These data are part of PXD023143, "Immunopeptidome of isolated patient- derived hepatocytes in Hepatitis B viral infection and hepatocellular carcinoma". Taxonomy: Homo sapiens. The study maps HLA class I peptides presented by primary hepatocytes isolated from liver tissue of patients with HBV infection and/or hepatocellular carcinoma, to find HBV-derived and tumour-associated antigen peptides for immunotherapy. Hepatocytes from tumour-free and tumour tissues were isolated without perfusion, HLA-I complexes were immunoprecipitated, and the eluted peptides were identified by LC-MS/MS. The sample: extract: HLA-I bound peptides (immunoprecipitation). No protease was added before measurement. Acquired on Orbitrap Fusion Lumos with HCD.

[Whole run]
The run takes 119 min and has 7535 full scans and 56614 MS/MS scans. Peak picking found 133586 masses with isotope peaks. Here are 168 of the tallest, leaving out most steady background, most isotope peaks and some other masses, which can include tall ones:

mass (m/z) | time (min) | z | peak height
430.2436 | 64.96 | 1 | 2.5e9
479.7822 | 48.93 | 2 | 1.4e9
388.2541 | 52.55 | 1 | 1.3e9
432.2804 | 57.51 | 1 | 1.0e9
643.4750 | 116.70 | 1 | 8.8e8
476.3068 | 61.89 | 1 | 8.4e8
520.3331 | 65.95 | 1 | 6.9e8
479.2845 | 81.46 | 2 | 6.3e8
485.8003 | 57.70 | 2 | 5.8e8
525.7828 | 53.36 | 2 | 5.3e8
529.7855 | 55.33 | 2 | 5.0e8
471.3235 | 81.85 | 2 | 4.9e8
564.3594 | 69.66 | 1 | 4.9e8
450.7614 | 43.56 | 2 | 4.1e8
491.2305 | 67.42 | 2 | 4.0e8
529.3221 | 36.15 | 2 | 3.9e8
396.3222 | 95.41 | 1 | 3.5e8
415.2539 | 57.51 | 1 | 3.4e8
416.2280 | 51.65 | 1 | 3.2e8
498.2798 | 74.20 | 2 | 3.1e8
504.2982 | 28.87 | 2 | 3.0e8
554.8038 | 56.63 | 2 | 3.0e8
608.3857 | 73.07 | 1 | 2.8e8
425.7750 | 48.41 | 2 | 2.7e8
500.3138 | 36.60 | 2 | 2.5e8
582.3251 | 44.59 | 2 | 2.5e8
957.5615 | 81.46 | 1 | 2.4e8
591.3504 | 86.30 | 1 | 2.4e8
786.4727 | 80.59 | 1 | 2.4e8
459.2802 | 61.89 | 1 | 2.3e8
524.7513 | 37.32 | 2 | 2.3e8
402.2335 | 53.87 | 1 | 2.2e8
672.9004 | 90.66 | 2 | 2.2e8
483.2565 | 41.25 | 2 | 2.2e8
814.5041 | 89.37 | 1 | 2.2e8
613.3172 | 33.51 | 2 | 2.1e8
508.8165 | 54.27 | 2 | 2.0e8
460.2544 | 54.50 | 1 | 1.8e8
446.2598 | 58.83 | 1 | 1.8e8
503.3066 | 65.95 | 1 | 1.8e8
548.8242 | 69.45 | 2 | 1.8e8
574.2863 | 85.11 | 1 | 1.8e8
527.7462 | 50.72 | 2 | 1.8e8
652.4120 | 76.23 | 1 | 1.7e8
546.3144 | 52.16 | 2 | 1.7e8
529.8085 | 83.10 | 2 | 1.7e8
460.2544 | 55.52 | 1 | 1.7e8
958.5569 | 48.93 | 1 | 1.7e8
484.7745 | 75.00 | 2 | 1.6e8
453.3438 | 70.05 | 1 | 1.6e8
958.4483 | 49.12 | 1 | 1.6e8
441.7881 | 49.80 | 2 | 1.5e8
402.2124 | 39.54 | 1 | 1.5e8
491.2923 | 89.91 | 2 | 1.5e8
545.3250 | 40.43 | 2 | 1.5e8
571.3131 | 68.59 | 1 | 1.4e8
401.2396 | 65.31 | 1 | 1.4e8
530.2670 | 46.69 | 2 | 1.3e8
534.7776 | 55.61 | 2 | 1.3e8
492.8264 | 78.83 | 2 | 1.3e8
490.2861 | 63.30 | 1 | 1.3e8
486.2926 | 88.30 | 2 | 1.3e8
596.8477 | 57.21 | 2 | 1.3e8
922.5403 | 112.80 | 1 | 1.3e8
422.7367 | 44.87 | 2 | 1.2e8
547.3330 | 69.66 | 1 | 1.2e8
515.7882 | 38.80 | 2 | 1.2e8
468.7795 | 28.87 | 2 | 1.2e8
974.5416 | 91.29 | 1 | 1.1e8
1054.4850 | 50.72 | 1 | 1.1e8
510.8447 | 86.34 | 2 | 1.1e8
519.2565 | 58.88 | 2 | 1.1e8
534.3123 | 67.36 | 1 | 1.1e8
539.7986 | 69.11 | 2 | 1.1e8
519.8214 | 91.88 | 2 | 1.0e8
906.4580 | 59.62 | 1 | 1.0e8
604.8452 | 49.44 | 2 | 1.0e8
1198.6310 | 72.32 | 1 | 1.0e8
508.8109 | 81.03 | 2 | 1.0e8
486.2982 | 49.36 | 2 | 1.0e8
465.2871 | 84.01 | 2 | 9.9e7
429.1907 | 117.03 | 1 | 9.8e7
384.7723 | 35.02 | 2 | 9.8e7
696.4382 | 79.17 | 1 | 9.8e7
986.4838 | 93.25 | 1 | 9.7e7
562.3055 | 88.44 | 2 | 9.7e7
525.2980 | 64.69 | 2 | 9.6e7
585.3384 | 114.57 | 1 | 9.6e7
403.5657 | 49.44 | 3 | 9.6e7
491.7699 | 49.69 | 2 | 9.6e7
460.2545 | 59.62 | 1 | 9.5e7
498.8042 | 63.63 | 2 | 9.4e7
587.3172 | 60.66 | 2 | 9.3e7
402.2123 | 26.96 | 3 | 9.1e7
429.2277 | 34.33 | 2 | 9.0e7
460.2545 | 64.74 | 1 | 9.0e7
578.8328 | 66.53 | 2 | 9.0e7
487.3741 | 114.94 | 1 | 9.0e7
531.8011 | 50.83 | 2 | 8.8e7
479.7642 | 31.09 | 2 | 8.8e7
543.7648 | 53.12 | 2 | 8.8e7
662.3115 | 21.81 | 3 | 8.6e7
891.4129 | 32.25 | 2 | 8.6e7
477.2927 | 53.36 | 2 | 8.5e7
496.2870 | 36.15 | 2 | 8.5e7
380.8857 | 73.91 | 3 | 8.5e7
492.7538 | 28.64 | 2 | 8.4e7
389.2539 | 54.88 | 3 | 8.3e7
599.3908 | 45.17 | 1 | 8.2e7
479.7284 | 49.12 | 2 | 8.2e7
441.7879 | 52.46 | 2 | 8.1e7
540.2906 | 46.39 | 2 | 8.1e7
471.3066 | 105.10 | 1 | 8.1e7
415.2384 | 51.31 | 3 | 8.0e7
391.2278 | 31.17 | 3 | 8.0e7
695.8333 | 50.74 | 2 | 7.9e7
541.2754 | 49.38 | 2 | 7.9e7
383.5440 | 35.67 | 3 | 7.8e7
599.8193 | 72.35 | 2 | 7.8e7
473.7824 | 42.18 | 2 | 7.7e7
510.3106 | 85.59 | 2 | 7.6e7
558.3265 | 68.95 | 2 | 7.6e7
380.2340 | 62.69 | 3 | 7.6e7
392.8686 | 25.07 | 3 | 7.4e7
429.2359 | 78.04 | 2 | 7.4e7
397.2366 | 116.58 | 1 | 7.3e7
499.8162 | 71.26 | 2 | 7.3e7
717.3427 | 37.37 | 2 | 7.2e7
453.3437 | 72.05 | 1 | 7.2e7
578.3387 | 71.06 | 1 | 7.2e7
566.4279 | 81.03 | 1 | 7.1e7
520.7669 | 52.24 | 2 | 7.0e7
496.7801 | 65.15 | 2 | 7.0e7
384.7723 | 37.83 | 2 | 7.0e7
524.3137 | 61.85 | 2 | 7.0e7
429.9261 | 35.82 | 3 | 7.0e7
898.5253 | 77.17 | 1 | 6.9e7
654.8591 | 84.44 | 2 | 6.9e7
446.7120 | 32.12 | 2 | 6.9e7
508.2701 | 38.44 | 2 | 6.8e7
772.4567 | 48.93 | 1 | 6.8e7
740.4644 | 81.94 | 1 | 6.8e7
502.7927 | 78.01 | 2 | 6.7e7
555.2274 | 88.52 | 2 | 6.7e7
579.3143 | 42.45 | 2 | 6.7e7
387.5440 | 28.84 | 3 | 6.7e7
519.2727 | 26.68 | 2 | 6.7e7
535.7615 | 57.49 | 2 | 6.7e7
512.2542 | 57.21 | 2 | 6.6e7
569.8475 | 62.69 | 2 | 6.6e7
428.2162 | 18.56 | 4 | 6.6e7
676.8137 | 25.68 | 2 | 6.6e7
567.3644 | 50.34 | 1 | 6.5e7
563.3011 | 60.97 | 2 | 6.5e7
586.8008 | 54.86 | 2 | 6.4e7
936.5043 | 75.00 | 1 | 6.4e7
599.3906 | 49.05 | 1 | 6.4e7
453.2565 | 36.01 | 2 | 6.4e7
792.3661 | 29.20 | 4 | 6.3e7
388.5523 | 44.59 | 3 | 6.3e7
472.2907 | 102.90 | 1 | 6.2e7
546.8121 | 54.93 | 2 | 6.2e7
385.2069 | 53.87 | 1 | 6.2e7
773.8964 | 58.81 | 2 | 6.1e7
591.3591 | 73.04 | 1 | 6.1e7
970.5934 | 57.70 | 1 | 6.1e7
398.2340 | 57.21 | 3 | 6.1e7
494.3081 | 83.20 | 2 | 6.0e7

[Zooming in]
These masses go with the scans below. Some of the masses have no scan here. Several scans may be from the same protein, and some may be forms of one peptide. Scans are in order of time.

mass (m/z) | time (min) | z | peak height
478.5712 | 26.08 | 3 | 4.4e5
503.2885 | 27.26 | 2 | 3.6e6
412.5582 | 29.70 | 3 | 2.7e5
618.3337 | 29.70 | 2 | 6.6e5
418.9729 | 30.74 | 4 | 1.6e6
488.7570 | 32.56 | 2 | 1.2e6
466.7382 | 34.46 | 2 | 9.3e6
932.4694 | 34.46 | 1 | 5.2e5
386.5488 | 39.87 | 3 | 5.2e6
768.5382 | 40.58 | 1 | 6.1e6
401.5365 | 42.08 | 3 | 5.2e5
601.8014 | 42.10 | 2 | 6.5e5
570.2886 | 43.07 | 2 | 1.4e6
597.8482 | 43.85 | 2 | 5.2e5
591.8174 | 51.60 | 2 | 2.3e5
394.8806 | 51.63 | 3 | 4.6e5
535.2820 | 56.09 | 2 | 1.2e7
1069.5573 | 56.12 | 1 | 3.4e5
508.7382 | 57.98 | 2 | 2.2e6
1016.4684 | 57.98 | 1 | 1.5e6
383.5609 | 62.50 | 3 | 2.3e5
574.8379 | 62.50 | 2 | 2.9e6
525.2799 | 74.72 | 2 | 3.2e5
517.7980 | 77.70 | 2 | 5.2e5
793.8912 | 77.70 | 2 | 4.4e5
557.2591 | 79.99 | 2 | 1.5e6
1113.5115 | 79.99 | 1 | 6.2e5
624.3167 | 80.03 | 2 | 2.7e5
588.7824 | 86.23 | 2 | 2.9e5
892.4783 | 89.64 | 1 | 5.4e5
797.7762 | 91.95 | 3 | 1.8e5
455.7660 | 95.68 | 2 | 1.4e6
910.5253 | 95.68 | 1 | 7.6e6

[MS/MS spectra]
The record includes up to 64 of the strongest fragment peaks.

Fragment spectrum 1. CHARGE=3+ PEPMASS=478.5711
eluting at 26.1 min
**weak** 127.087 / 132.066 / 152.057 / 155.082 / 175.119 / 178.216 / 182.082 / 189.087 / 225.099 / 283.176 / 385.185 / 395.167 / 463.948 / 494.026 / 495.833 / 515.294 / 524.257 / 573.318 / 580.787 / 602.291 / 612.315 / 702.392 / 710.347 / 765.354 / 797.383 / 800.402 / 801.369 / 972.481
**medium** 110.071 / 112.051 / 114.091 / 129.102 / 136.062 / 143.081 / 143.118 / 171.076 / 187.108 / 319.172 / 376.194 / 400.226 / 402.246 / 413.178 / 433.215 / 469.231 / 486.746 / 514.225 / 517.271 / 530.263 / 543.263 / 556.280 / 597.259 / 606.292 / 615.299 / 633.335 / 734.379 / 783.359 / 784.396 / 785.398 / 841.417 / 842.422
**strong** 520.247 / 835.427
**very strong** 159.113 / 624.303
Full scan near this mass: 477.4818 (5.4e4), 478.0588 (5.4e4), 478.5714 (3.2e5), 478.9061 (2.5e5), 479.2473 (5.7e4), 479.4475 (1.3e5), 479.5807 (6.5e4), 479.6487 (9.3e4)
Assigned peaks:
m/z 110.071: Imm-H
m/z 159.113: a2
m/z 171.076: int(ST-H2O)
m/z 175.119: y1
m/z 187.108: b2
m/z 189.087: int(ST)
m/z 225.099: int(SH)
m/z 319.172: y3
m/z 376.194: y4
m/z 413.178: int(STSH)
m/z 433.215: y5
m/z 486.746: y10++
m/z 520.247: y6
m/z 530.263: y11++
m/z 580.787: y12++
m/z 615.299: y13-H2O++
m/z 624.303: y13++
m/z 633.335: y7
m/z 734.379: y8
m/z 783.359: b8-H2O
m/z 801.369: b8
m/z 835.427: y9
m/z 972.481: y10
First choice: SVSTSHTTISGGGSR (0.99)
Source protein: Keratin, type II cytoskeletal 1 (KRT1, P04264) (or a close relative), a common contaminant

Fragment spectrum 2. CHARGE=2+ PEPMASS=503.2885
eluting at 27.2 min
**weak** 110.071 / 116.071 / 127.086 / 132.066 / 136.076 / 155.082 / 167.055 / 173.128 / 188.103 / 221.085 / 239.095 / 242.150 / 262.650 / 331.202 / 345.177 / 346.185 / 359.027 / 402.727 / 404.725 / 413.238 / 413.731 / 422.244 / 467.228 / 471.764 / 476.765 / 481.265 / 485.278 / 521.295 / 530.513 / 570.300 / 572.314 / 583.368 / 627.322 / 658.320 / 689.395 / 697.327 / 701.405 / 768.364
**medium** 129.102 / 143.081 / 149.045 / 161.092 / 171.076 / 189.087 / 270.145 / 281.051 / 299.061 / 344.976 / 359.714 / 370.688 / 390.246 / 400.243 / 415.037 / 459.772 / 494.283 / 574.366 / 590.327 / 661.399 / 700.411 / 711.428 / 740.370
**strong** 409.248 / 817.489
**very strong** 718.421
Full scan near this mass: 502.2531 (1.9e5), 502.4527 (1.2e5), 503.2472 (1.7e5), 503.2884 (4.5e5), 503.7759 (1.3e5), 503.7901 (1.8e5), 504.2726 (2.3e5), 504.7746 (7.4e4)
Assigned peaks:
m/z 129.102: y1-H2O
m/z 161.092: a2
m/z 171.076: b2-H2O
m/z 189.087: b2
m/z 270.145: b3-H2O
m/z 331.202: y6++
m/z 345.177: b4
m/z 359.714: y7++
m/z 390.246: y3
m/z 400.243: y8-H2O++
m/z 409.248: y8++
m/z 459.772: y9++
m/z 494.283: prec-H2O++
m/z 574.366: y5
m/z 661.399: y6
m/z 700.411: y7-H2O
m/z 718.421: y7
m/z 817.489: y8
First choice: STVGSAISRK (0.99)
Source protein: Tumor protein D54 (TPD52L2, O43399)

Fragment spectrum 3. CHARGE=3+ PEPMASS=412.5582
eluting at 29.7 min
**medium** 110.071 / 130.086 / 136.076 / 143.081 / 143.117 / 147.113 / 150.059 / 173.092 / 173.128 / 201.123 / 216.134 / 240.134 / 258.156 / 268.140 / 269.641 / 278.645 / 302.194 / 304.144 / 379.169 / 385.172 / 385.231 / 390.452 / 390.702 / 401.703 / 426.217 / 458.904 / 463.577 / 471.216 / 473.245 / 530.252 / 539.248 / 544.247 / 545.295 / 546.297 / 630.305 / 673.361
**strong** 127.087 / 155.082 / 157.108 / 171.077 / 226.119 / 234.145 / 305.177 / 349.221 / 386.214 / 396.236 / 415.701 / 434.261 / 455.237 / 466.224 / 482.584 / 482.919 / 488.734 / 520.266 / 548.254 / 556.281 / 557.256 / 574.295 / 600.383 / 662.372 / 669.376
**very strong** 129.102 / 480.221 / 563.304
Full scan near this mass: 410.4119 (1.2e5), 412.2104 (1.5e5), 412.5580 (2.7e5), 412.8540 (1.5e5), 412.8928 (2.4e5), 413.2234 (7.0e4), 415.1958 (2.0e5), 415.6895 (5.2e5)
Assigned peaks:
m/z 129.102: y1-H2O
m/z 130.086: y1-NH3
m/z 147.113: y1
m/z 216.134: y2-H2O
m/z 234.145: y2
m/z 258.156: b2
m/z 278.645: b5-H2O++
m/z 386.214: b3
m/z 401.703: b7++
m/z 434.261: y4
m/z 455.237: b4-H2O
m/z 473.245: b4
m/z 545.295: y5-H2O
m/z 546.297: a5
m/z 556.281: b5-H2O
m/z 563.304: y5
m/z 574.295: b5
m/z 662.372: y6
m/z 673.361: b6
First choice: RTQSTVESLSK (0.99)
Source protein: Glycerol kinase 3 (GK3, Q14409) (or a close relative)

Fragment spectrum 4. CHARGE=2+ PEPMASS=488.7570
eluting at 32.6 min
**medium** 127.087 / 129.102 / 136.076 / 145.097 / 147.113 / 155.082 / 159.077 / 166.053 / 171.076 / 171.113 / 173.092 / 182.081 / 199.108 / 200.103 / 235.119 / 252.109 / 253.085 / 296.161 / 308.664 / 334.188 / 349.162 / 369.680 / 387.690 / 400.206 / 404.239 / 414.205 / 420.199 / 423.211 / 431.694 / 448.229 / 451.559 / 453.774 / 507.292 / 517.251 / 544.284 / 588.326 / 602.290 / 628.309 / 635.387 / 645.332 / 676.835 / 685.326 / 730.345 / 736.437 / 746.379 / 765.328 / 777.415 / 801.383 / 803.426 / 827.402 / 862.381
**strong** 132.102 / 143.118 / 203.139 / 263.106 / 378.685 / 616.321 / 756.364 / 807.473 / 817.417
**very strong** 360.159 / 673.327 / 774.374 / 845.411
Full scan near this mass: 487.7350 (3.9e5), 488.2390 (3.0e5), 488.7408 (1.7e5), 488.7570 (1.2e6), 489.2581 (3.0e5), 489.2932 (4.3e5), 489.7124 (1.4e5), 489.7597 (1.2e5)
Assigned peaks:
m/z 132.102: y1
m/z 200.103: b2
m/z 203.139: y2
m/z 378.685: b7-H2O++
m/z 387.690: b7++
m/z 414.205: b8-H2O++
m/z 423.211: b8++
m/z 544.284: b5
m/z 645.332: a6
m/z 673.327: b6
m/z 746.379: a7
m/z 756.364: b7-H2O
m/z 774.374: b7
m/z 777.415: y7
m/z 817.417: a8
m/z 827.402: b8-H2O
m/z 845.411: b8
First choice: AQRSTETAL (0.99)
Source protein: Peptidyl-prolyl cis-trans isomerase FKBP8 (FKBP8, Q14318)
Likely co-fragmented peptide: VPHNPAPPM[Oxidation]/2 at m/z 488.24, with y1 166.053, y2 263.106, b3 334.188, y3 360.159, b4 448.229, b6 616.321

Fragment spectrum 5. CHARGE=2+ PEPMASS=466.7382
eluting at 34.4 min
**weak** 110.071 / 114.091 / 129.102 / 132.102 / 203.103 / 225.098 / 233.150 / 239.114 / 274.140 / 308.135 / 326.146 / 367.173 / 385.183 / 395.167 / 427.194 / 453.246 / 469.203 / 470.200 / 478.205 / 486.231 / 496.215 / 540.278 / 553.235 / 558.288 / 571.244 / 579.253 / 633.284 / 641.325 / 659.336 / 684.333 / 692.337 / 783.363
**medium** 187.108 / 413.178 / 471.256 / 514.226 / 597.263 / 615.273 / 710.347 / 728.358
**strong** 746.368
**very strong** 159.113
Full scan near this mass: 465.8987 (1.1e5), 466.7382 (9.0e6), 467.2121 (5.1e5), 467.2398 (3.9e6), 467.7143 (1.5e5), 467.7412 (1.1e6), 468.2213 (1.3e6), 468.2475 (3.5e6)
Relative to scan 1, the neutral mass is about 501.23 Da lighter. Recurring here: scan 1's b2. Shifted by that mass: that scan's y7 to 132.102 (y1 here), y8 to 233.150 (y2 here), y10 to 471.256 (y4 here).
Assigned peaks:
m/z 110.071: Imm-H
m/z 114.091: y1-H2O
m/z 132.102: y1
m/z 159.113: a2
m/z 187.108: b2
m/z 203.103: int(TT)
m/z 225.098: int(SH)
m/z 233.150: y2
m/z 239.114: int(HT)
m/z 274.140: b3
m/z 308.135: int(TSH-H2O)
m/z 326.146: int(TSH)
m/z 413.178: int(STSH)
m/z 427.194: int(TSHT)
m/z 453.246: y4-H2O
m/z 471.256: y4
m/z 540.278: y5-H2O
m/z 558.288: y5
m/z 641.325: y6-H2O
m/z 659.336: y6
m/z 728.358: y7-H2O
m/z 746.368: y7
m/z 783.363: b8-H2O
First choice: SVSTSHTTI (0.99)
Source protein: Keratin, type II cytoskeletal 1 (KRT1, P04264) (or a close relative), a common contaminant

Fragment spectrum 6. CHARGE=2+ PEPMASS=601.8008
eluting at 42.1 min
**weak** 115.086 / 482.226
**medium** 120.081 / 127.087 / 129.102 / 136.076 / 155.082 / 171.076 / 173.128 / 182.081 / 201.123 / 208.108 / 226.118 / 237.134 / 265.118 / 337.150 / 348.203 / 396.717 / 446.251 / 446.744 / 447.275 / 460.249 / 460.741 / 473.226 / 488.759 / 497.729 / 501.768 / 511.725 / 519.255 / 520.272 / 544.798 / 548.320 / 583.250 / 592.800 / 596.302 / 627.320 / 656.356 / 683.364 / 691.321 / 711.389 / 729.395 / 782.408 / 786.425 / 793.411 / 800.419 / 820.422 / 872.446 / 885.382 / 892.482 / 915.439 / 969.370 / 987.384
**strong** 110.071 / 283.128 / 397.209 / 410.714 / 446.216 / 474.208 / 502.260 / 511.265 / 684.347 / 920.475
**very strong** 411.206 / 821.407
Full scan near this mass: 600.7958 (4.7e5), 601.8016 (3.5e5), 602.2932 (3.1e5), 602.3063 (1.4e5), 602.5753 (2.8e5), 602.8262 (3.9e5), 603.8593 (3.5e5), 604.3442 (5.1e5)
Assigned peaks:
m/z 110.071: Imm-H
m/z 136.076: Imm-Y
m/z 173.128: int(VT-CO)
m/z 182.081: y1
m/z 201.123: int(VT)
m/z 226.118: int(PQ)
m/z 237.134: int(HV)
m/z 265.118: y2-H2O
m/z 283.128: y2
m/z 337.150: b3
m/z 348.203: int(HPL)
m/z 411.206: b7++
m/z 446.216: a4
m/z 447.275: int(PLHV)
m/z 460.741: b8++
m/z 474.208: b4
m/z 488.759: y8-H2O++
m/z 502.260: b9-H2O++
m/z 511.265: b9++
m/z 519.255: y4
m/z 548.320: int(PLHVT)
m/z 592.800: prec-H2O++
m/z 656.356: a6
m/z 684.347: b6
m/z 711.389: y6-H2O
m/z 729.395: y6
m/z 793.411: a7
m/z 821.407: b7
m/z 892.482: a8
m/z 920.475: b8
First choice: [Gln->pyro-Glu]-QPQHPLHVTY (0.99)
Source protein: Phosphatidylethanolamine-binding protein 1 (PEBP1, P30086)

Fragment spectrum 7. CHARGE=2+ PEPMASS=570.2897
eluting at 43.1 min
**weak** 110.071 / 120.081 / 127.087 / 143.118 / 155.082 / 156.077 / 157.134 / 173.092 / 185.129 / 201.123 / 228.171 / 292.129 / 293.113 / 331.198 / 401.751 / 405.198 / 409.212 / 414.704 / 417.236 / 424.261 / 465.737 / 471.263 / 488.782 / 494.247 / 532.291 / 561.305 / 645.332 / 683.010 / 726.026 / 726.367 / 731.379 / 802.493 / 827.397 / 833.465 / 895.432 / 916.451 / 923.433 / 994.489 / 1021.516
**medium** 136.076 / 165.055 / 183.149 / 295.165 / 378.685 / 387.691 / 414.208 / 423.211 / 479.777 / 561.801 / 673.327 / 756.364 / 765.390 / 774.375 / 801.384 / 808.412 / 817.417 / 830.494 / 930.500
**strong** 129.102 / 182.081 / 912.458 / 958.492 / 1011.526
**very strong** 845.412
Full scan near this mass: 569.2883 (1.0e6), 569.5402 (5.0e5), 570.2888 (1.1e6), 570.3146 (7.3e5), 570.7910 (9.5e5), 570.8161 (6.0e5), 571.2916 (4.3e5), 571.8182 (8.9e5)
Compared with scan 4, the neutral mass is about 163.07 Da heavier. Recurring here: that scan's b6, b7, b7++, b8 and b8++. Shifted by that mass: scan 4's y1 to 295.165 (y2 here).
Assigned peaks:
m/z 136.076: Imm-Y
m/z 155.082: int(TA-H2O)
m/z 157.134: int(AL-CO)
m/z 173.092: int(TA)
m/z 182.081: y1
m/z 185.129: int(AL)
m/z 295.165: y2
m/z 378.685: b7-H2O++
m/z 387.691: b7++
m/z 414.208: b8-H2O++
m/z 423.211: b8++
m/z 645.332: a6
m/z 673.327: b6
m/z 756.364: b7-H2O
m/z 774.375: b7
m/z 817.417: a8
m/z 827.397: b8-H2O
m/z 845.412: b8
m/z 930.500: a9
m/z 958.492: b9
First choice: AQRSTETALY (0.90)
Source protein: Peptidyl-prolyl cis-trans isomerase FKBP8 (FKBP8, Q14318)
Likely co-fragmented peptide: KVFERAVQY/2 at m/z 570.32, with b2 228.171, y6 765.390, b7 830.494, y7 912.458, y8 1011.526

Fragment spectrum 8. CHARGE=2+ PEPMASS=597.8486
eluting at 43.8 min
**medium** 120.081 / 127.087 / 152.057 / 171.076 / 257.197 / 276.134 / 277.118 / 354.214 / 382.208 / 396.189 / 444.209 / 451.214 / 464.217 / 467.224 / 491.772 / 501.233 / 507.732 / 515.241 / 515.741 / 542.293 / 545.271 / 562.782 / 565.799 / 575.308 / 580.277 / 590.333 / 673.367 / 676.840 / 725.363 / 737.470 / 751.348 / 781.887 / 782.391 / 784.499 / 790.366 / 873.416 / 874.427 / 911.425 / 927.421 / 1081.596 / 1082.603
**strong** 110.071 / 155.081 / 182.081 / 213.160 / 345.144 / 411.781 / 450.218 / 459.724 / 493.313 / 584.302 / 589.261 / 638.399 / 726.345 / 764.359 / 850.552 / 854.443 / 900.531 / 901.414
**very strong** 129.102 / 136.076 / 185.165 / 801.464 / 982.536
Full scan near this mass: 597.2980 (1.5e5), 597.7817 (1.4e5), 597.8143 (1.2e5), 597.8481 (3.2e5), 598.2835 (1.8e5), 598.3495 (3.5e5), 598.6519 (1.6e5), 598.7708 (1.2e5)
Assigned peaks:
m/z 136.076: Imm-Y
m/z 182.081: y1
m/z 185.165: a2
m/z 213.160: b2
m/z 345.144: y2
m/z 382.208: int(PGNI)
m/z 491.772: y8++
m/z 545.271: int(PGNIY)
m/z 726.345: y6
m/z 737.470: b7
m/z 850.552: b8
m/z 854.443: y7
m/z 982.536: y8
m/z 1081.596: y9
m/z 1082.603: y9 isotope
First choice: IVKKPGNIYY (0.99)
Source protein: Uncharacterized protein C1orf50 (C1orf50, Q9BV19)

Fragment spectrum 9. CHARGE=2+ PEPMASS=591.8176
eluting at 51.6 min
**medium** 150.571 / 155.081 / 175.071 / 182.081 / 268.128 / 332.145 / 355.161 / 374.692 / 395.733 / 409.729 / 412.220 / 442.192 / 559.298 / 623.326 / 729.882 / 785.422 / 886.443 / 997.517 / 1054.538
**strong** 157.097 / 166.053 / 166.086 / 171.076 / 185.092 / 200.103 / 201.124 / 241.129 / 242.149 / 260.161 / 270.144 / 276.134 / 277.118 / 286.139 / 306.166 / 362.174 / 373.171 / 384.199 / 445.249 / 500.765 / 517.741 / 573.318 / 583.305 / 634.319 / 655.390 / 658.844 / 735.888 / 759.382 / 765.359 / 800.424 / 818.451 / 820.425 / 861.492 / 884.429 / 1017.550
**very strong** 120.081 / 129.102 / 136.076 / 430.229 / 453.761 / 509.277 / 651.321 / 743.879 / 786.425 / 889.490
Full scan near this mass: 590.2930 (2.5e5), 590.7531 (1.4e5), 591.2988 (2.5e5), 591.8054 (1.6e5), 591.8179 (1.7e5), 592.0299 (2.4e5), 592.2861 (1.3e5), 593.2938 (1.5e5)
Assigned peaks:
m/z 120.081: Imm-F
m/z 136.076: Imm-Y
m/z 166.086: y1
m/z 276.134: y2-H2O
m/z 277.118: y2-NH3
m/z 409.729: b6++
m/z 445.249: b7++
m/z 500.765: b8-NH3++
m/z 509.277: b8++
m/z 583.305: prec-NH3++
m/z 655.390: b5
m/z 818.451: b6
m/z 861.492: a7
m/z 889.490: b7
m/z 1017.550: b8
m/z 1054.538: y8
First choice: KQRELYAQF (0.99)
Source protein: TBC1 domain family member 13 (TBC1D13, Q9NVG8)

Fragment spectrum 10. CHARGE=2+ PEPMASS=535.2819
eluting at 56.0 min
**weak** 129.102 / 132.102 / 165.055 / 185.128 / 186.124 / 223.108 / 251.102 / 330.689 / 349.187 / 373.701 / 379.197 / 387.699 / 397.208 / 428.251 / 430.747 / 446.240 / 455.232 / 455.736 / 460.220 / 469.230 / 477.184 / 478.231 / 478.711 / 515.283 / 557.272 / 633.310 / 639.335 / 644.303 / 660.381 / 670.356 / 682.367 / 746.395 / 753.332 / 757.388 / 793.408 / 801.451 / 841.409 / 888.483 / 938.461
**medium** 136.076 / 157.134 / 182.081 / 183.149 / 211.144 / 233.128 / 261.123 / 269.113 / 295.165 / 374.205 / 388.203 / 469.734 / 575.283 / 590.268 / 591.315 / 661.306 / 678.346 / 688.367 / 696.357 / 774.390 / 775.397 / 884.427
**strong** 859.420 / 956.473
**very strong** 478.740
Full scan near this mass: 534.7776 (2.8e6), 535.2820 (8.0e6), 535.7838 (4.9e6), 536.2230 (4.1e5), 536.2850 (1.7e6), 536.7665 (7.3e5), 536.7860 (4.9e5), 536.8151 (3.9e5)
Assigned peaks:
m/z 136.076: Imm-Y
m/z 182.081: y1
m/z 183.149: a2
m/z 186.124: int(GK)
m/z 211.144: b2
m/z 233.128: int(PY-CO)
m/z 251.102: y2-H2O
m/z 261.123: int(PY)
m/z 269.113: y2
m/z 349.187: int(YGK)
m/z 374.205: b3
m/z 428.251: int(GKEI)
m/z 446.240: int(PYGK)
m/z 469.734: y8-H2O++
m/z 478.231: int(YGKE)
m/z 478.740: y8++
m/z 575.283: int(PYGKE)
m/z 639.335: y5
m/z 670.356: b6-H2O
m/z 678.346: y6-H2O
m/z 688.367: b6
m/z 696.357: y6
m/z 801.451: b7
m/z 841.409: y7-H2O
m/z 859.420: y7
m/z 888.483: b8
m/z 938.461: y8-H2O
m/z 956.473: y8
First choice: IPYGKEISY (0.99)
Source protein: Complement receptor type 1 (CR1, P17927)
Likely co-fragmented peptide: ALSDHHIYL/2 at m/z 534.78, with y1 132.102, b2 185.128, y2 295.165, b6 661.306, y5 682.367, b7 774.390, y7 884.427

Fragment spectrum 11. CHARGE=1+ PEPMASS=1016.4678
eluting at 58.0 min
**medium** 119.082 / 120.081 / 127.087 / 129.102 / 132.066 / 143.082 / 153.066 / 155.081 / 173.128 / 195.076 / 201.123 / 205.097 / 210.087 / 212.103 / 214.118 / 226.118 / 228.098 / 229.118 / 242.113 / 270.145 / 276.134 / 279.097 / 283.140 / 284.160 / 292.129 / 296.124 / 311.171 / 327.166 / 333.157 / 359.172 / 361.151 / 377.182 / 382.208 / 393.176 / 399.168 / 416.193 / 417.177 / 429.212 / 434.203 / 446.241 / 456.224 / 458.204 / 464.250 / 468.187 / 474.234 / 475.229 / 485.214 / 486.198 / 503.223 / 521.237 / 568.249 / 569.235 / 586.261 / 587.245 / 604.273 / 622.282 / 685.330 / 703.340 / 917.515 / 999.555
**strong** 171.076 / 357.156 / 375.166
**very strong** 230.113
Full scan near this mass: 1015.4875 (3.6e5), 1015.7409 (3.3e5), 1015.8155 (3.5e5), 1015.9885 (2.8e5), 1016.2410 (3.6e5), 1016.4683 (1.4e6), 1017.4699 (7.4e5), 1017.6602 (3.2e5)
Assigned peaks:
m/z 120.081: Imm-F
m/z 230.113: b2
m/z 292.129: int(FGS)
m/z 296.124: y2
m/z 333.157: int(QFG)
m/z 377.182: b3
m/z 393.176: int(FGST)
m/z 416.193: b4-H2O
m/z 417.177: b4-NH3
m/z 434.203: b4
m/z 503.223: b5-H2O
m/z 521.237: b5
m/z 604.273: b6-H2O
m/z 622.282: b6
m/z 703.340: b7-H2O
First choice: TQFGSTVNY (0.99)
Source protein: Complement receptor type 1 (CR1, P17927)

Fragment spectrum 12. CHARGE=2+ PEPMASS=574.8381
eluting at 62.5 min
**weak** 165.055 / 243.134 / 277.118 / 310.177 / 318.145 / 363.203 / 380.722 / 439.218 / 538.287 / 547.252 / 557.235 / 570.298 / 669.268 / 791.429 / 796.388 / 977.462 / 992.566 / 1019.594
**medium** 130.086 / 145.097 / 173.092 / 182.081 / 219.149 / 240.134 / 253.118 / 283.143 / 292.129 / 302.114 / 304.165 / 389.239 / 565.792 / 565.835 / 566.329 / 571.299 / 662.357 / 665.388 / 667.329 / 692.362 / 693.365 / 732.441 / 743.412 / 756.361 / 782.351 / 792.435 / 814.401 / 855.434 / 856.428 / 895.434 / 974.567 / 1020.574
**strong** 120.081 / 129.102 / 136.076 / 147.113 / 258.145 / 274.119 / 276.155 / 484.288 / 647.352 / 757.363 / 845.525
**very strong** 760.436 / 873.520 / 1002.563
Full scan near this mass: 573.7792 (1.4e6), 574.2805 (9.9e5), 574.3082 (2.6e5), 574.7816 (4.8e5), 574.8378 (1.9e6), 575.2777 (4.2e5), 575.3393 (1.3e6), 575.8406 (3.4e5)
Assigned peaks:
m/z 129.102: y1-H2O
m/z 130.086: y1-NH3
m/z 136.076: Imm-Y
m/z 147.113: y1
m/z 243.134: int(LE)
m/z 258.145: y2-H2O
m/z 276.155: y2
m/z 380.722: b6++
m/z 389.239: y3
m/z 484.288: b4
m/z 565.835: prec-H2O++
m/z 566.329: prec-NH3++
m/z 647.352: b5
m/z 665.388: y5
m/z 732.441: a6
m/z 743.412: b6-NH3
m/z 760.436: b6
m/z 845.525: a7
m/z 873.520: b7
m/z 974.567: a8
m/z 992.566: y8
m/z 1002.563: b8
First choice: RIVDYLLEK (0.99)
Source protein: Unconventional myosin-X (MYO10, Q9HD67)

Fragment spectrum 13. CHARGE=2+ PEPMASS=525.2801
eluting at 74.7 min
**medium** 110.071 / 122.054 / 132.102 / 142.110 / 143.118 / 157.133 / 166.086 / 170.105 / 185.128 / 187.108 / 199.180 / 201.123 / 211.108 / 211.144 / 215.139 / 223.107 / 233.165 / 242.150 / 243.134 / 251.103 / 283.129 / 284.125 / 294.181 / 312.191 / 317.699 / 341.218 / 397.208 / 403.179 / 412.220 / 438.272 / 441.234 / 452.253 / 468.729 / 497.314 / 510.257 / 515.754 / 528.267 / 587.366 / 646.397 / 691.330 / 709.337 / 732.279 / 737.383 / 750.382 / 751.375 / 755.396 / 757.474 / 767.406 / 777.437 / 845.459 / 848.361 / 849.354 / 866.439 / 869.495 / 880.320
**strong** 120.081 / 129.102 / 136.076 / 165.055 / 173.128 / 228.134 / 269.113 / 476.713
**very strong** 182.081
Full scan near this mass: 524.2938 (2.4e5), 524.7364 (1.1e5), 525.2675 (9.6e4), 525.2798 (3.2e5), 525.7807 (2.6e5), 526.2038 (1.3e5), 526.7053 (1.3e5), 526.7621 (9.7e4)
Assigned peaks:
m/z 136.076: Imm-Y
m/z 182.081: y1
m/z 211.108: b2-NH3
m/z 228.134: b2
m/z 251.103: y2-H2O
m/z 269.113: y2
m/z 294.181: int(PLT-H2O)
m/z 312.191: int(PLT)
m/z 341.218: b3
m/z 438.272: b4
m/z 441.234: int(PLTE)
m/z 528.267: int(PLTES)
m/z 691.330: y6-H2O
m/z 709.337: y6
First choice: VQIPLTESY (0.99)
Source protein: NKG2-D type II integral membrane protein (KLRK1, P26718)

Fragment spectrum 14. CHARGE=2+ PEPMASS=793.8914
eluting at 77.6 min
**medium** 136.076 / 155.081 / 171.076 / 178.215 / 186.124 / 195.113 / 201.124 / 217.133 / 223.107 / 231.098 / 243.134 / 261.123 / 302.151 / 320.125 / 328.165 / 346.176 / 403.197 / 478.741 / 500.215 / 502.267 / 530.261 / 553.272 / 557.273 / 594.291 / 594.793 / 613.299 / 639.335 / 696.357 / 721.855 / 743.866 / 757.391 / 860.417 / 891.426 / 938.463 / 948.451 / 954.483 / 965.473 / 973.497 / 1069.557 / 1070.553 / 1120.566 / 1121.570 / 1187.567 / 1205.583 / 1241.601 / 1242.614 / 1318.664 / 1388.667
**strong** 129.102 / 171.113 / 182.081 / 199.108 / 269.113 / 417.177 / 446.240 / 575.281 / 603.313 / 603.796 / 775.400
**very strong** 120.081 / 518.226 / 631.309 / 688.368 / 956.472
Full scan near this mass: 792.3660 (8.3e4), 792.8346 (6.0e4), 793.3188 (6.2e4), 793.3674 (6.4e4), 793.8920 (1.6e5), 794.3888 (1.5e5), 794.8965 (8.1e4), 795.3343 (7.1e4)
Relative to scan 10, this peptide measures about 517.22 Da heavier. Recurring here: that scan's y1, y2, y5, y6, y8 and y8++. Shifted by that mass: scan 10's b3 to 891.426 (b8 here), b6 to 1205.583 (b11 here), b7 to 1318.664 (b12 here).
Assigned peaks:
m/z 120.081: Imm-F
m/z 136.076: Imm-Y
m/z 171.113: a2
m/z 182.081: y1
m/z 186.124: int(GK)
m/z 199.108: b2
m/z 201.124: int(IS)
m/z 243.134: int(EI)
m/z 261.123: int(PY)
m/z 269.113: y2
m/z 302.151: int(PFG)
m/z 320.125: int(FGD)
m/z 328.165: b3-H2O
m/z 346.176: b3
m/z 403.197: b4
m/z 417.177: int(PFGD)
m/z 446.240: int(PYGK)
m/z 478.741: y8++
m/z 500.215: b5-H2O
m/z 518.226: b5
m/z 530.261: b10-NH3++
m/z 575.281: int(PYGKE)
m/z 594.291: b11-H2O++
m/z 594.793: b11-H2O++ isotope
m/z 603.313: a6
m/z 613.299: b6-H2O
m/z 631.309: b6
m/z 639.335: y5
m/z 688.368: int(PYGKEI)
m/z 696.357: y6
m/z 891.426: b8
m/z 938.463: y8-H2O
m/z 948.451: b9
m/z 956.472: y8
m/z 1069.557: y9
m/z 1187.567: b11-H2O
m/z 1205.583: b11
m/z 1241.601: y11
m/z 1242.614: y11 isotope
m/z 1318.664: b12
m/z 1388.667: y12
First choice: TPFGDIPYGKEISY (0.99)
Source protein: Complement receptor type 1 (CR1, P17927)

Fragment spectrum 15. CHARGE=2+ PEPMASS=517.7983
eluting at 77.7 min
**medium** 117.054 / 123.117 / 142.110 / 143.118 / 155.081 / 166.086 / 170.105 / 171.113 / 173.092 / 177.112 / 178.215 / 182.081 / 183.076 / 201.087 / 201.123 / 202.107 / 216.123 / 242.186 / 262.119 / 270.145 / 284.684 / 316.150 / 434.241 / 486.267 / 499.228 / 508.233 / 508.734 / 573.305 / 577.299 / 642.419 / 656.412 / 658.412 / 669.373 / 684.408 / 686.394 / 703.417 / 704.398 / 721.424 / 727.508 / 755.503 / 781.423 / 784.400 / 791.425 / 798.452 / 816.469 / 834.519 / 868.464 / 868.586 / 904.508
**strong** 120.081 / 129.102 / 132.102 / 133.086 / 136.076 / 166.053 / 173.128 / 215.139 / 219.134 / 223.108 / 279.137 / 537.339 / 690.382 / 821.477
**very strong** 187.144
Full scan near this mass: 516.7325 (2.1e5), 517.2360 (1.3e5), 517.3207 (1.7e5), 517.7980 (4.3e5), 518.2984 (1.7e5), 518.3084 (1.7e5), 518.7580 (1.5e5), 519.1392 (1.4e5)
Assigned peaks:
m/z 120.081: Imm-F
m/z 132.102: y1
m/z 173.092: a2
m/z 183.076: b2-H2O
m/z 201.087: b2
m/z 201.123: y2-H2O
m/z 219.134: y2
m/z 316.150: y3-NH3
m/z 537.339: b5-H2O
m/z 684.408: b6-H2O
m/z 703.417: y6-H2O
m/z 704.398: y6-NH3
m/z 721.424: y6
m/z 798.452: b7-H2O
m/z 816.469: b7
First choice: EAIKIFNSL (0.99)
Source protein: Unconventional myosin-X (MYO10, Q9HD67)

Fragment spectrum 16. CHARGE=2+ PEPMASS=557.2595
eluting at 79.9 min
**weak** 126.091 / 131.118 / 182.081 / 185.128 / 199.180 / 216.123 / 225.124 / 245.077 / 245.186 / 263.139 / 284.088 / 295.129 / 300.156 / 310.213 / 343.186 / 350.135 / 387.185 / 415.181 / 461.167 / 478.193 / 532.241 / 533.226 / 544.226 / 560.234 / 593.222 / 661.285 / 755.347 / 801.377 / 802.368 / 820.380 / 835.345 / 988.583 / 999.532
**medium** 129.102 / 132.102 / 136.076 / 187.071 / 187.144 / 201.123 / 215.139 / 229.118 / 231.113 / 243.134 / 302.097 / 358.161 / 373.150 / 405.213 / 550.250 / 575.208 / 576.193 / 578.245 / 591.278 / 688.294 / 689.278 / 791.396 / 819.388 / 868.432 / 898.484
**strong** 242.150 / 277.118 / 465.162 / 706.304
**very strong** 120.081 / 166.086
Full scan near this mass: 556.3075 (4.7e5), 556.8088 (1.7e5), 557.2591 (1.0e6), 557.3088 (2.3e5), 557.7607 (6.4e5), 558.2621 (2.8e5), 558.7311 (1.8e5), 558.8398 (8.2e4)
Assigned peaks:
m/z 120.081: Imm-F
m/z 136.076: Imm-Y
m/z 166.086: y1
m/z 187.071: int(GE)
m/z 201.123: int(DL-CO)
m/z 215.139: int(LE-CO)
m/z 225.124: b2-NH3
m/z 229.118: int(DL)
m/z 242.150: b2
m/z 243.134: int(LE)
m/z 245.077: int(ED)
m/z 277.118: y2-H2O
m/z 284.088: int(GED-H2O)
m/z 295.129: y2
m/z 302.097: int(GED)
m/z 350.135: int(YGE)
m/z 358.161: int(EDL)
m/z 405.213: b3
m/z 415.181: int(GEDL)
m/z 465.162: int(YGED)
m/z 478.193: int(QYGE)
m/z 591.278: b5
m/z 688.294: b6-H2O
m/z 689.278: b6-NH3
m/z 706.304: b6
m/z 791.396: a7
m/z 801.377: b7-H2O
m/z 802.368: b7-NH3
m/z 819.388: b7
First choice: IQYGEDLEF (0.98)
Source protein: GPN-loop GTPase 3 (GPN3, Q9UHW5)

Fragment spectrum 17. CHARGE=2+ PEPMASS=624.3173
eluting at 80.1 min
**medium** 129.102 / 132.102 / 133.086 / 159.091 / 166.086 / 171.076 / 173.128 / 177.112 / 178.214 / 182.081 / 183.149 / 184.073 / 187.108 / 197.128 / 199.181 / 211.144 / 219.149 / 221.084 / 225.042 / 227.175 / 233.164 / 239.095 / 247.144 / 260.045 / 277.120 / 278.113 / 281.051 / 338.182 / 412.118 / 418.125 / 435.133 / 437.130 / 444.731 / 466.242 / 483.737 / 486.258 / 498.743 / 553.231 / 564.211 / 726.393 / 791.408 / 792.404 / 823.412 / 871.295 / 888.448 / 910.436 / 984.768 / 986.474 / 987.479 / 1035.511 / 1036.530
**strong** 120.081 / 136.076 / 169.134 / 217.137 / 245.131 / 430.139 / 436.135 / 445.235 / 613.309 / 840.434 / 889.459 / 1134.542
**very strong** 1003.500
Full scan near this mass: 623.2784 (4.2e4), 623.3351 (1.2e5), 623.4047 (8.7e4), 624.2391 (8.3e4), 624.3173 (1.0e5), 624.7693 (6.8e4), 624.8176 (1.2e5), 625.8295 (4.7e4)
Assigned peaks:
m/z 120.081: Imm-F
m/z 136.076: Imm-Y
m/z 182.081: y1
m/z 217.137: a2
m/z 245.131: b2
m/z 278.113: int(YN)
m/z 338.182: y2
m/z 466.242: y3
m/z 613.309: y4
m/z 726.393: y5
m/z 823.412: y6-NH3
m/z 840.434: y6
m/z 986.474: y7-NH3
m/z 987.479: y7-NH3 isotope
m/z 1003.500: y7
m/z 1134.542: y8
First choice: IMYNLFQRY (0.99)
Source protein: Unconventional myosin-X (MYO10, Q9HD67)

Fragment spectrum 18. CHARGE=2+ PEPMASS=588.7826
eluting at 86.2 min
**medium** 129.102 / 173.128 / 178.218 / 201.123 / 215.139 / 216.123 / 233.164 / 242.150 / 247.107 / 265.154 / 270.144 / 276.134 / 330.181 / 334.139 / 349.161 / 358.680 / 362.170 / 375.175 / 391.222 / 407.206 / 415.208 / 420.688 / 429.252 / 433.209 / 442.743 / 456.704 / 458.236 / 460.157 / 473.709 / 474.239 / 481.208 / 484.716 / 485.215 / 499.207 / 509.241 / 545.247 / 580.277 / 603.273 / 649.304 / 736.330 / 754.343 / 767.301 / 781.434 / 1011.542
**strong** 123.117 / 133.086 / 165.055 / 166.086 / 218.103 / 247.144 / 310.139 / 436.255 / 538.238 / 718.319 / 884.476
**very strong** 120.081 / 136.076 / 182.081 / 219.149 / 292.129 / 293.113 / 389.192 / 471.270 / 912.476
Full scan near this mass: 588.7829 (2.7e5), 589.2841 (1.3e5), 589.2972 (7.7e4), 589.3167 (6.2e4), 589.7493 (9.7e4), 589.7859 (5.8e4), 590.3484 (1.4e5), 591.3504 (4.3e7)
Assigned peaks:
m/z 120.081: Imm-F
m/z 136.076: Imm-Y
m/z 182.081: y1
m/z 219.149: a2
m/z 247.144: b2
m/z 292.129: y2-H2O
m/z 293.113: y2-NH3
m/z 310.139: y2
m/z 334.139: int(FDA)
m/z 362.170: int(VFD)
m/z 433.209: int(VFDA)
m/z 509.241: b4
m/z 580.277: b5
m/z 649.304: b6-H2O
m/z 736.330: b7-H2O
m/z 754.343: b7
First choice: FVFDASSIQY (0.98)
Source protein: Interferon-induced protein 44 (IFI44, Q8TCB0)

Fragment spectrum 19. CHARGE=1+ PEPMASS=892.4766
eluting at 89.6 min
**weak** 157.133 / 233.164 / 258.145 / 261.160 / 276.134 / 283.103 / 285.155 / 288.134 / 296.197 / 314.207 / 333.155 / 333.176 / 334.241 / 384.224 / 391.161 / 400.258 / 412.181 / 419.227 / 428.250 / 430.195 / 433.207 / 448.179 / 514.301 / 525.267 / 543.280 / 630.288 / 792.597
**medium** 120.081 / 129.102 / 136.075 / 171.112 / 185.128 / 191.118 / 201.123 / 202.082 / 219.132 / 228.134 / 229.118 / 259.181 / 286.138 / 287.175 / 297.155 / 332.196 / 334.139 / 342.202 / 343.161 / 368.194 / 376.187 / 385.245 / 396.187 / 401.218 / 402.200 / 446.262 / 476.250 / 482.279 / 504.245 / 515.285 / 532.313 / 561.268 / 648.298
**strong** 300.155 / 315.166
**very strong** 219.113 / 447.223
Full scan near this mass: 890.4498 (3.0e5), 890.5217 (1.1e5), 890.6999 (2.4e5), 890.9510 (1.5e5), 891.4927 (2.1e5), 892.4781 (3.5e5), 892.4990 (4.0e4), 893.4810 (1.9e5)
Assigned peaks:
m/z 120.081: Imm-F
m/z 157.133: int(AI-CO)
m/z 171.112: int(IG)
m/z 185.128: int(AI)
m/z 191.118: a2
m/z 201.123: y2-H2O
m/z 202.082: int(GGS)
m/z 219.113: b2
m/z 219.132: y2
m/z 228.134: int(IGG)
m/z 229.118: int(ID)
m/z 258.145: y3-H2O
m/z 286.138: int(DIG)
m/z 300.155: int(AID)
m/z 315.166: y4-H2O
m/z 332.196: b3
m/z 333.176: y4
m/z 342.202: int(IDI)
m/z 343.161: int(DIGG)
m/z 419.227: a4
m/z 428.250: y5-H2O
m/z 446.262: y5
m/z 447.223: b4
m/z 543.280: y6-H2O
First choice: FAIDIGGSL (0.99)
Source protein: 4'-phosphopantetheine phosphatase (PANK4, Q9NVE7)

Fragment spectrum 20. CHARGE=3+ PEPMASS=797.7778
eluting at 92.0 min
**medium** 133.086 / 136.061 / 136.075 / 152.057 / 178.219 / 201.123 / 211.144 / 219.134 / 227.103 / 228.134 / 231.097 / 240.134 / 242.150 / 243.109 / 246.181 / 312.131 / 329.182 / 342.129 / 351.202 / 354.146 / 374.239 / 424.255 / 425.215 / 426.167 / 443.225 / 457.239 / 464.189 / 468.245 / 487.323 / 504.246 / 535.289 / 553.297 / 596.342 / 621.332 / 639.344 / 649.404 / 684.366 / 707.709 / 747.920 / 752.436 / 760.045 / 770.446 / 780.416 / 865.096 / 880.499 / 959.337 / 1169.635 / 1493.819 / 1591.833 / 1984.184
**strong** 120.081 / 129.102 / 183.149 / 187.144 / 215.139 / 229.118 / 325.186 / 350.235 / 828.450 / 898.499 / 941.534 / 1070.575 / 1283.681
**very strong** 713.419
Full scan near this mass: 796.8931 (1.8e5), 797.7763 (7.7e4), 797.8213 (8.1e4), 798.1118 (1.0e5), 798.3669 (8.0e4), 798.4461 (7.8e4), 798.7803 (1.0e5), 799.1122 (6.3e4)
Assigned peaks:
m/z 183.149: int(PL-CO)
m/z 187.144: a2
m/z 201.123: int(SL)
m/z 211.144: int(PL)
m/z 215.139: b2
m/z 227.103: int(PE)
m/z 228.134: int(IN)
m/z 229.118: int(VE)
m/z 242.150: int(LQ)
m/z 243.109: int(NQ)
m/z 246.181: y2
m/z 325.186: int(PLN)
m/z 329.182: b3
m/z 342.129: int(DPE)
m/z 374.239: y3
m/z 424.255: int(PLNV)
m/z 443.225: int(INQS)
m/z 457.239: b4
m/z 468.245: int(PEIQ)
m/z 487.323: y4
m/z 553.297: int(PLNVE)
m/z 596.342: int(PEIQK)
m/z 639.344: b6-H2O
m/z 713.419: y6
m/z 752.436: b7-H2O
m/z 770.446: b7
m/z 828.450: y7
m/z 898.499: b8
m/z 941.534: y8
m/z 1070.575: y9
m/z 1169.635: y10
m/z 1283.681: y11
m/z 1493.819: y13
First choice: TINQSLLQPLNVEIDPEIQKV (0.99)
Source protein: Keratin, type II cytoskeletal 1 (KRT1, P04264) (or a close relative), a common contaminant

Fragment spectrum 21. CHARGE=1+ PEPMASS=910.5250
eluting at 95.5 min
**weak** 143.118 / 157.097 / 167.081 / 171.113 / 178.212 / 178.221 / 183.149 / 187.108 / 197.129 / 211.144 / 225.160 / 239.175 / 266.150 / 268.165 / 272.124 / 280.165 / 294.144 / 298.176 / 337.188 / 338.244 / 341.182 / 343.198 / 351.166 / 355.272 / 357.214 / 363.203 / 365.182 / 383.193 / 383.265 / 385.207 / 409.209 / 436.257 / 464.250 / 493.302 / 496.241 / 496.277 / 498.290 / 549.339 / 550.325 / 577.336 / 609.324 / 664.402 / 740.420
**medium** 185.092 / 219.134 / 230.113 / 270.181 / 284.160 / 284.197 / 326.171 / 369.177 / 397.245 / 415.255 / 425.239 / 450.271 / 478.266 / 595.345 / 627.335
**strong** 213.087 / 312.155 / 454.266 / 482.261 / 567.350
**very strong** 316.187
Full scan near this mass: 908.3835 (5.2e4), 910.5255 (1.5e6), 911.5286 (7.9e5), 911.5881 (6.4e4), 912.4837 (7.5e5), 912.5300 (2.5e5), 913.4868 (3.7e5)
Assigned peaks:
m/z 143.118: a2
m/z 171.113: b2
m/z 219.134: y2
m/z 266.150: int(VPS-H2O)
m/z 284.160: int(VPS)
m/z 284.197: b3
m/z 298.176: y3-H2O
m/z 312.155: int(PDV)
m/z 316.187: y3
m/z 326.171: int(LPD)
m/z 397.245: y4-H2O
m/z 409.209: int(PDVP)
m/z 415.255: y4
m/z 425.239: int(LPDV)
m/z 478.266: b5-H2O
m/z 496.241: int(PDVPS)
m/z 496.277: b5
m/z 567.350: a6
m/z 577.336: b6-H2O
m/z 595.345: b6
m/z 609.324: y6-H2O
m/z 627.335: y6
m/z 740.420: y7
First choice: GLLPDVPSL (0.99)
Source protein: Membrane-bound acylglycerophosphatidylinositol O-acyltransferase MBOAT7 (MBOAT7, Q96N66)

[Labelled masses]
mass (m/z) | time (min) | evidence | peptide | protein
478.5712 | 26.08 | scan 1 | SVSTSHTTISGGGSR | KRT1 (or a close relative), a contaminant
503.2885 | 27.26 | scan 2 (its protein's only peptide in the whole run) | STVGSAISRK | TPD52L2 (rests on one peptide)
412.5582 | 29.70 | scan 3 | RTQSTVESLSK | GK3 (or a close relative)
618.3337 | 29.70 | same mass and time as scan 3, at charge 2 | RTQSTVESLSK | GK3 (or a close relative)
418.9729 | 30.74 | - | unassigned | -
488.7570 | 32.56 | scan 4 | AQRSTETAL | FKBP8
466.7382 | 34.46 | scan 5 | SVSTSHTTI | KRT1 (or a close relative), a contaminant
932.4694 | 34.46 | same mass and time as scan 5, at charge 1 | SVSTSHTTI | KRT1 (or a close relative), a contaminant
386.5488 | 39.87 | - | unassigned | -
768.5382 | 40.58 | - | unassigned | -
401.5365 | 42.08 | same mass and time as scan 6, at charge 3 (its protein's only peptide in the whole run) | [Gln->pyro-Glu]-QPQHPLHVTY | PEBP1 (rests on one peptide)
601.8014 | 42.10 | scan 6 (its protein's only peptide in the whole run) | [Gln->pyro-Glu]-QPQHPLHVTY | PEBP1 (rests on one peptide)
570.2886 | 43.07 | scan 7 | AQRSTETALY | FKBP8
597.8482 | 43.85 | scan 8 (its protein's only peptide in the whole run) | IVKKPGNIYY | C1orf50 (rests on one peptide)
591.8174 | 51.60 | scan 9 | KQRELYAQF | TBC1D13
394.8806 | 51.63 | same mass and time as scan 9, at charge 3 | KQRELYAQF | TBC1D13
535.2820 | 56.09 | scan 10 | IPYGKEISY | CR1
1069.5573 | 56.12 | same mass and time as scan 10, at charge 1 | IPYGKEISY | CR1
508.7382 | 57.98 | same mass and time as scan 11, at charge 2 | TQFGSTVNY | CR1
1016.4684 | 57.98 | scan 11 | TQFGSTVNY | CR1
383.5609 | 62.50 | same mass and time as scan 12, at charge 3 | RIVDYLLEK | MYO10
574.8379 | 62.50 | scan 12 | RIVDYLLEK | MYO10
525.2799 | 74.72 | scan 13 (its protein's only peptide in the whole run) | VQIPLTESY | KLRK1 (rests on one peptide)
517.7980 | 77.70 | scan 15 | EAIKIFNSL | MYO10
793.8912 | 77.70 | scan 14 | TPFGDIPYGKEISY | CR1
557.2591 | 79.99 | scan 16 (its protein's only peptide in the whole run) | IQYGEDLEF | GPN3 (rests on one peptide)
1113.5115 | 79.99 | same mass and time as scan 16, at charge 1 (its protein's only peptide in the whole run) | IQYGEDLEF | GPN3 (rests on one peptide)
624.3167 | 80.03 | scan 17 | IMYNLFQRY | MYO10
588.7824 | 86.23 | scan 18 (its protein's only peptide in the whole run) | FVFDASSIQY | IFI44 (rests on one peptide)
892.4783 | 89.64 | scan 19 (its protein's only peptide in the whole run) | FAIDIGGSL | PANK4 (rests on one peptide)
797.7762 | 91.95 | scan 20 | TINQSLLQPLNVEIDPEIQKV | KRT1 (or a close relative), a contaminant
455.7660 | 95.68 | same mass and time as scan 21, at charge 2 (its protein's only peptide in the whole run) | GLLPDVPSL | MBOAT7 (rests on one peptide)
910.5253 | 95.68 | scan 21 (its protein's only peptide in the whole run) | GLLPDVPSL | MBOAT7 (rests on one peptide)

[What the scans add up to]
- Scans 1, 5 and 20: 3 peptides of Keratin, type II cytoskeletal 1 (KRT1, P04264), a common contaminant. These scans cover residues 156-176 and 504-518 of its 644 residues.
- Scans 4 and 7: 2 peptides of Peptidyl-prolyl cis-trans isomerase FKBP8 (FKBP8, Q14318). These scans cover residues 355-364 of its 412 residues.
- Scans 10, 11 and 14: 3 peptides of Complement receptor type 1 (CR1, P17927). These scans cover residues 1340-1348, 1474-1482 and 1788-1801 of its 2039 residues.
- Scans 12, 15 and 17: 3 peptides of Unconventional myosin-X (MYO10, Q9HD67). These scans cover residues 79-87, 239-247 and 1568-1576 of its 2058 residues.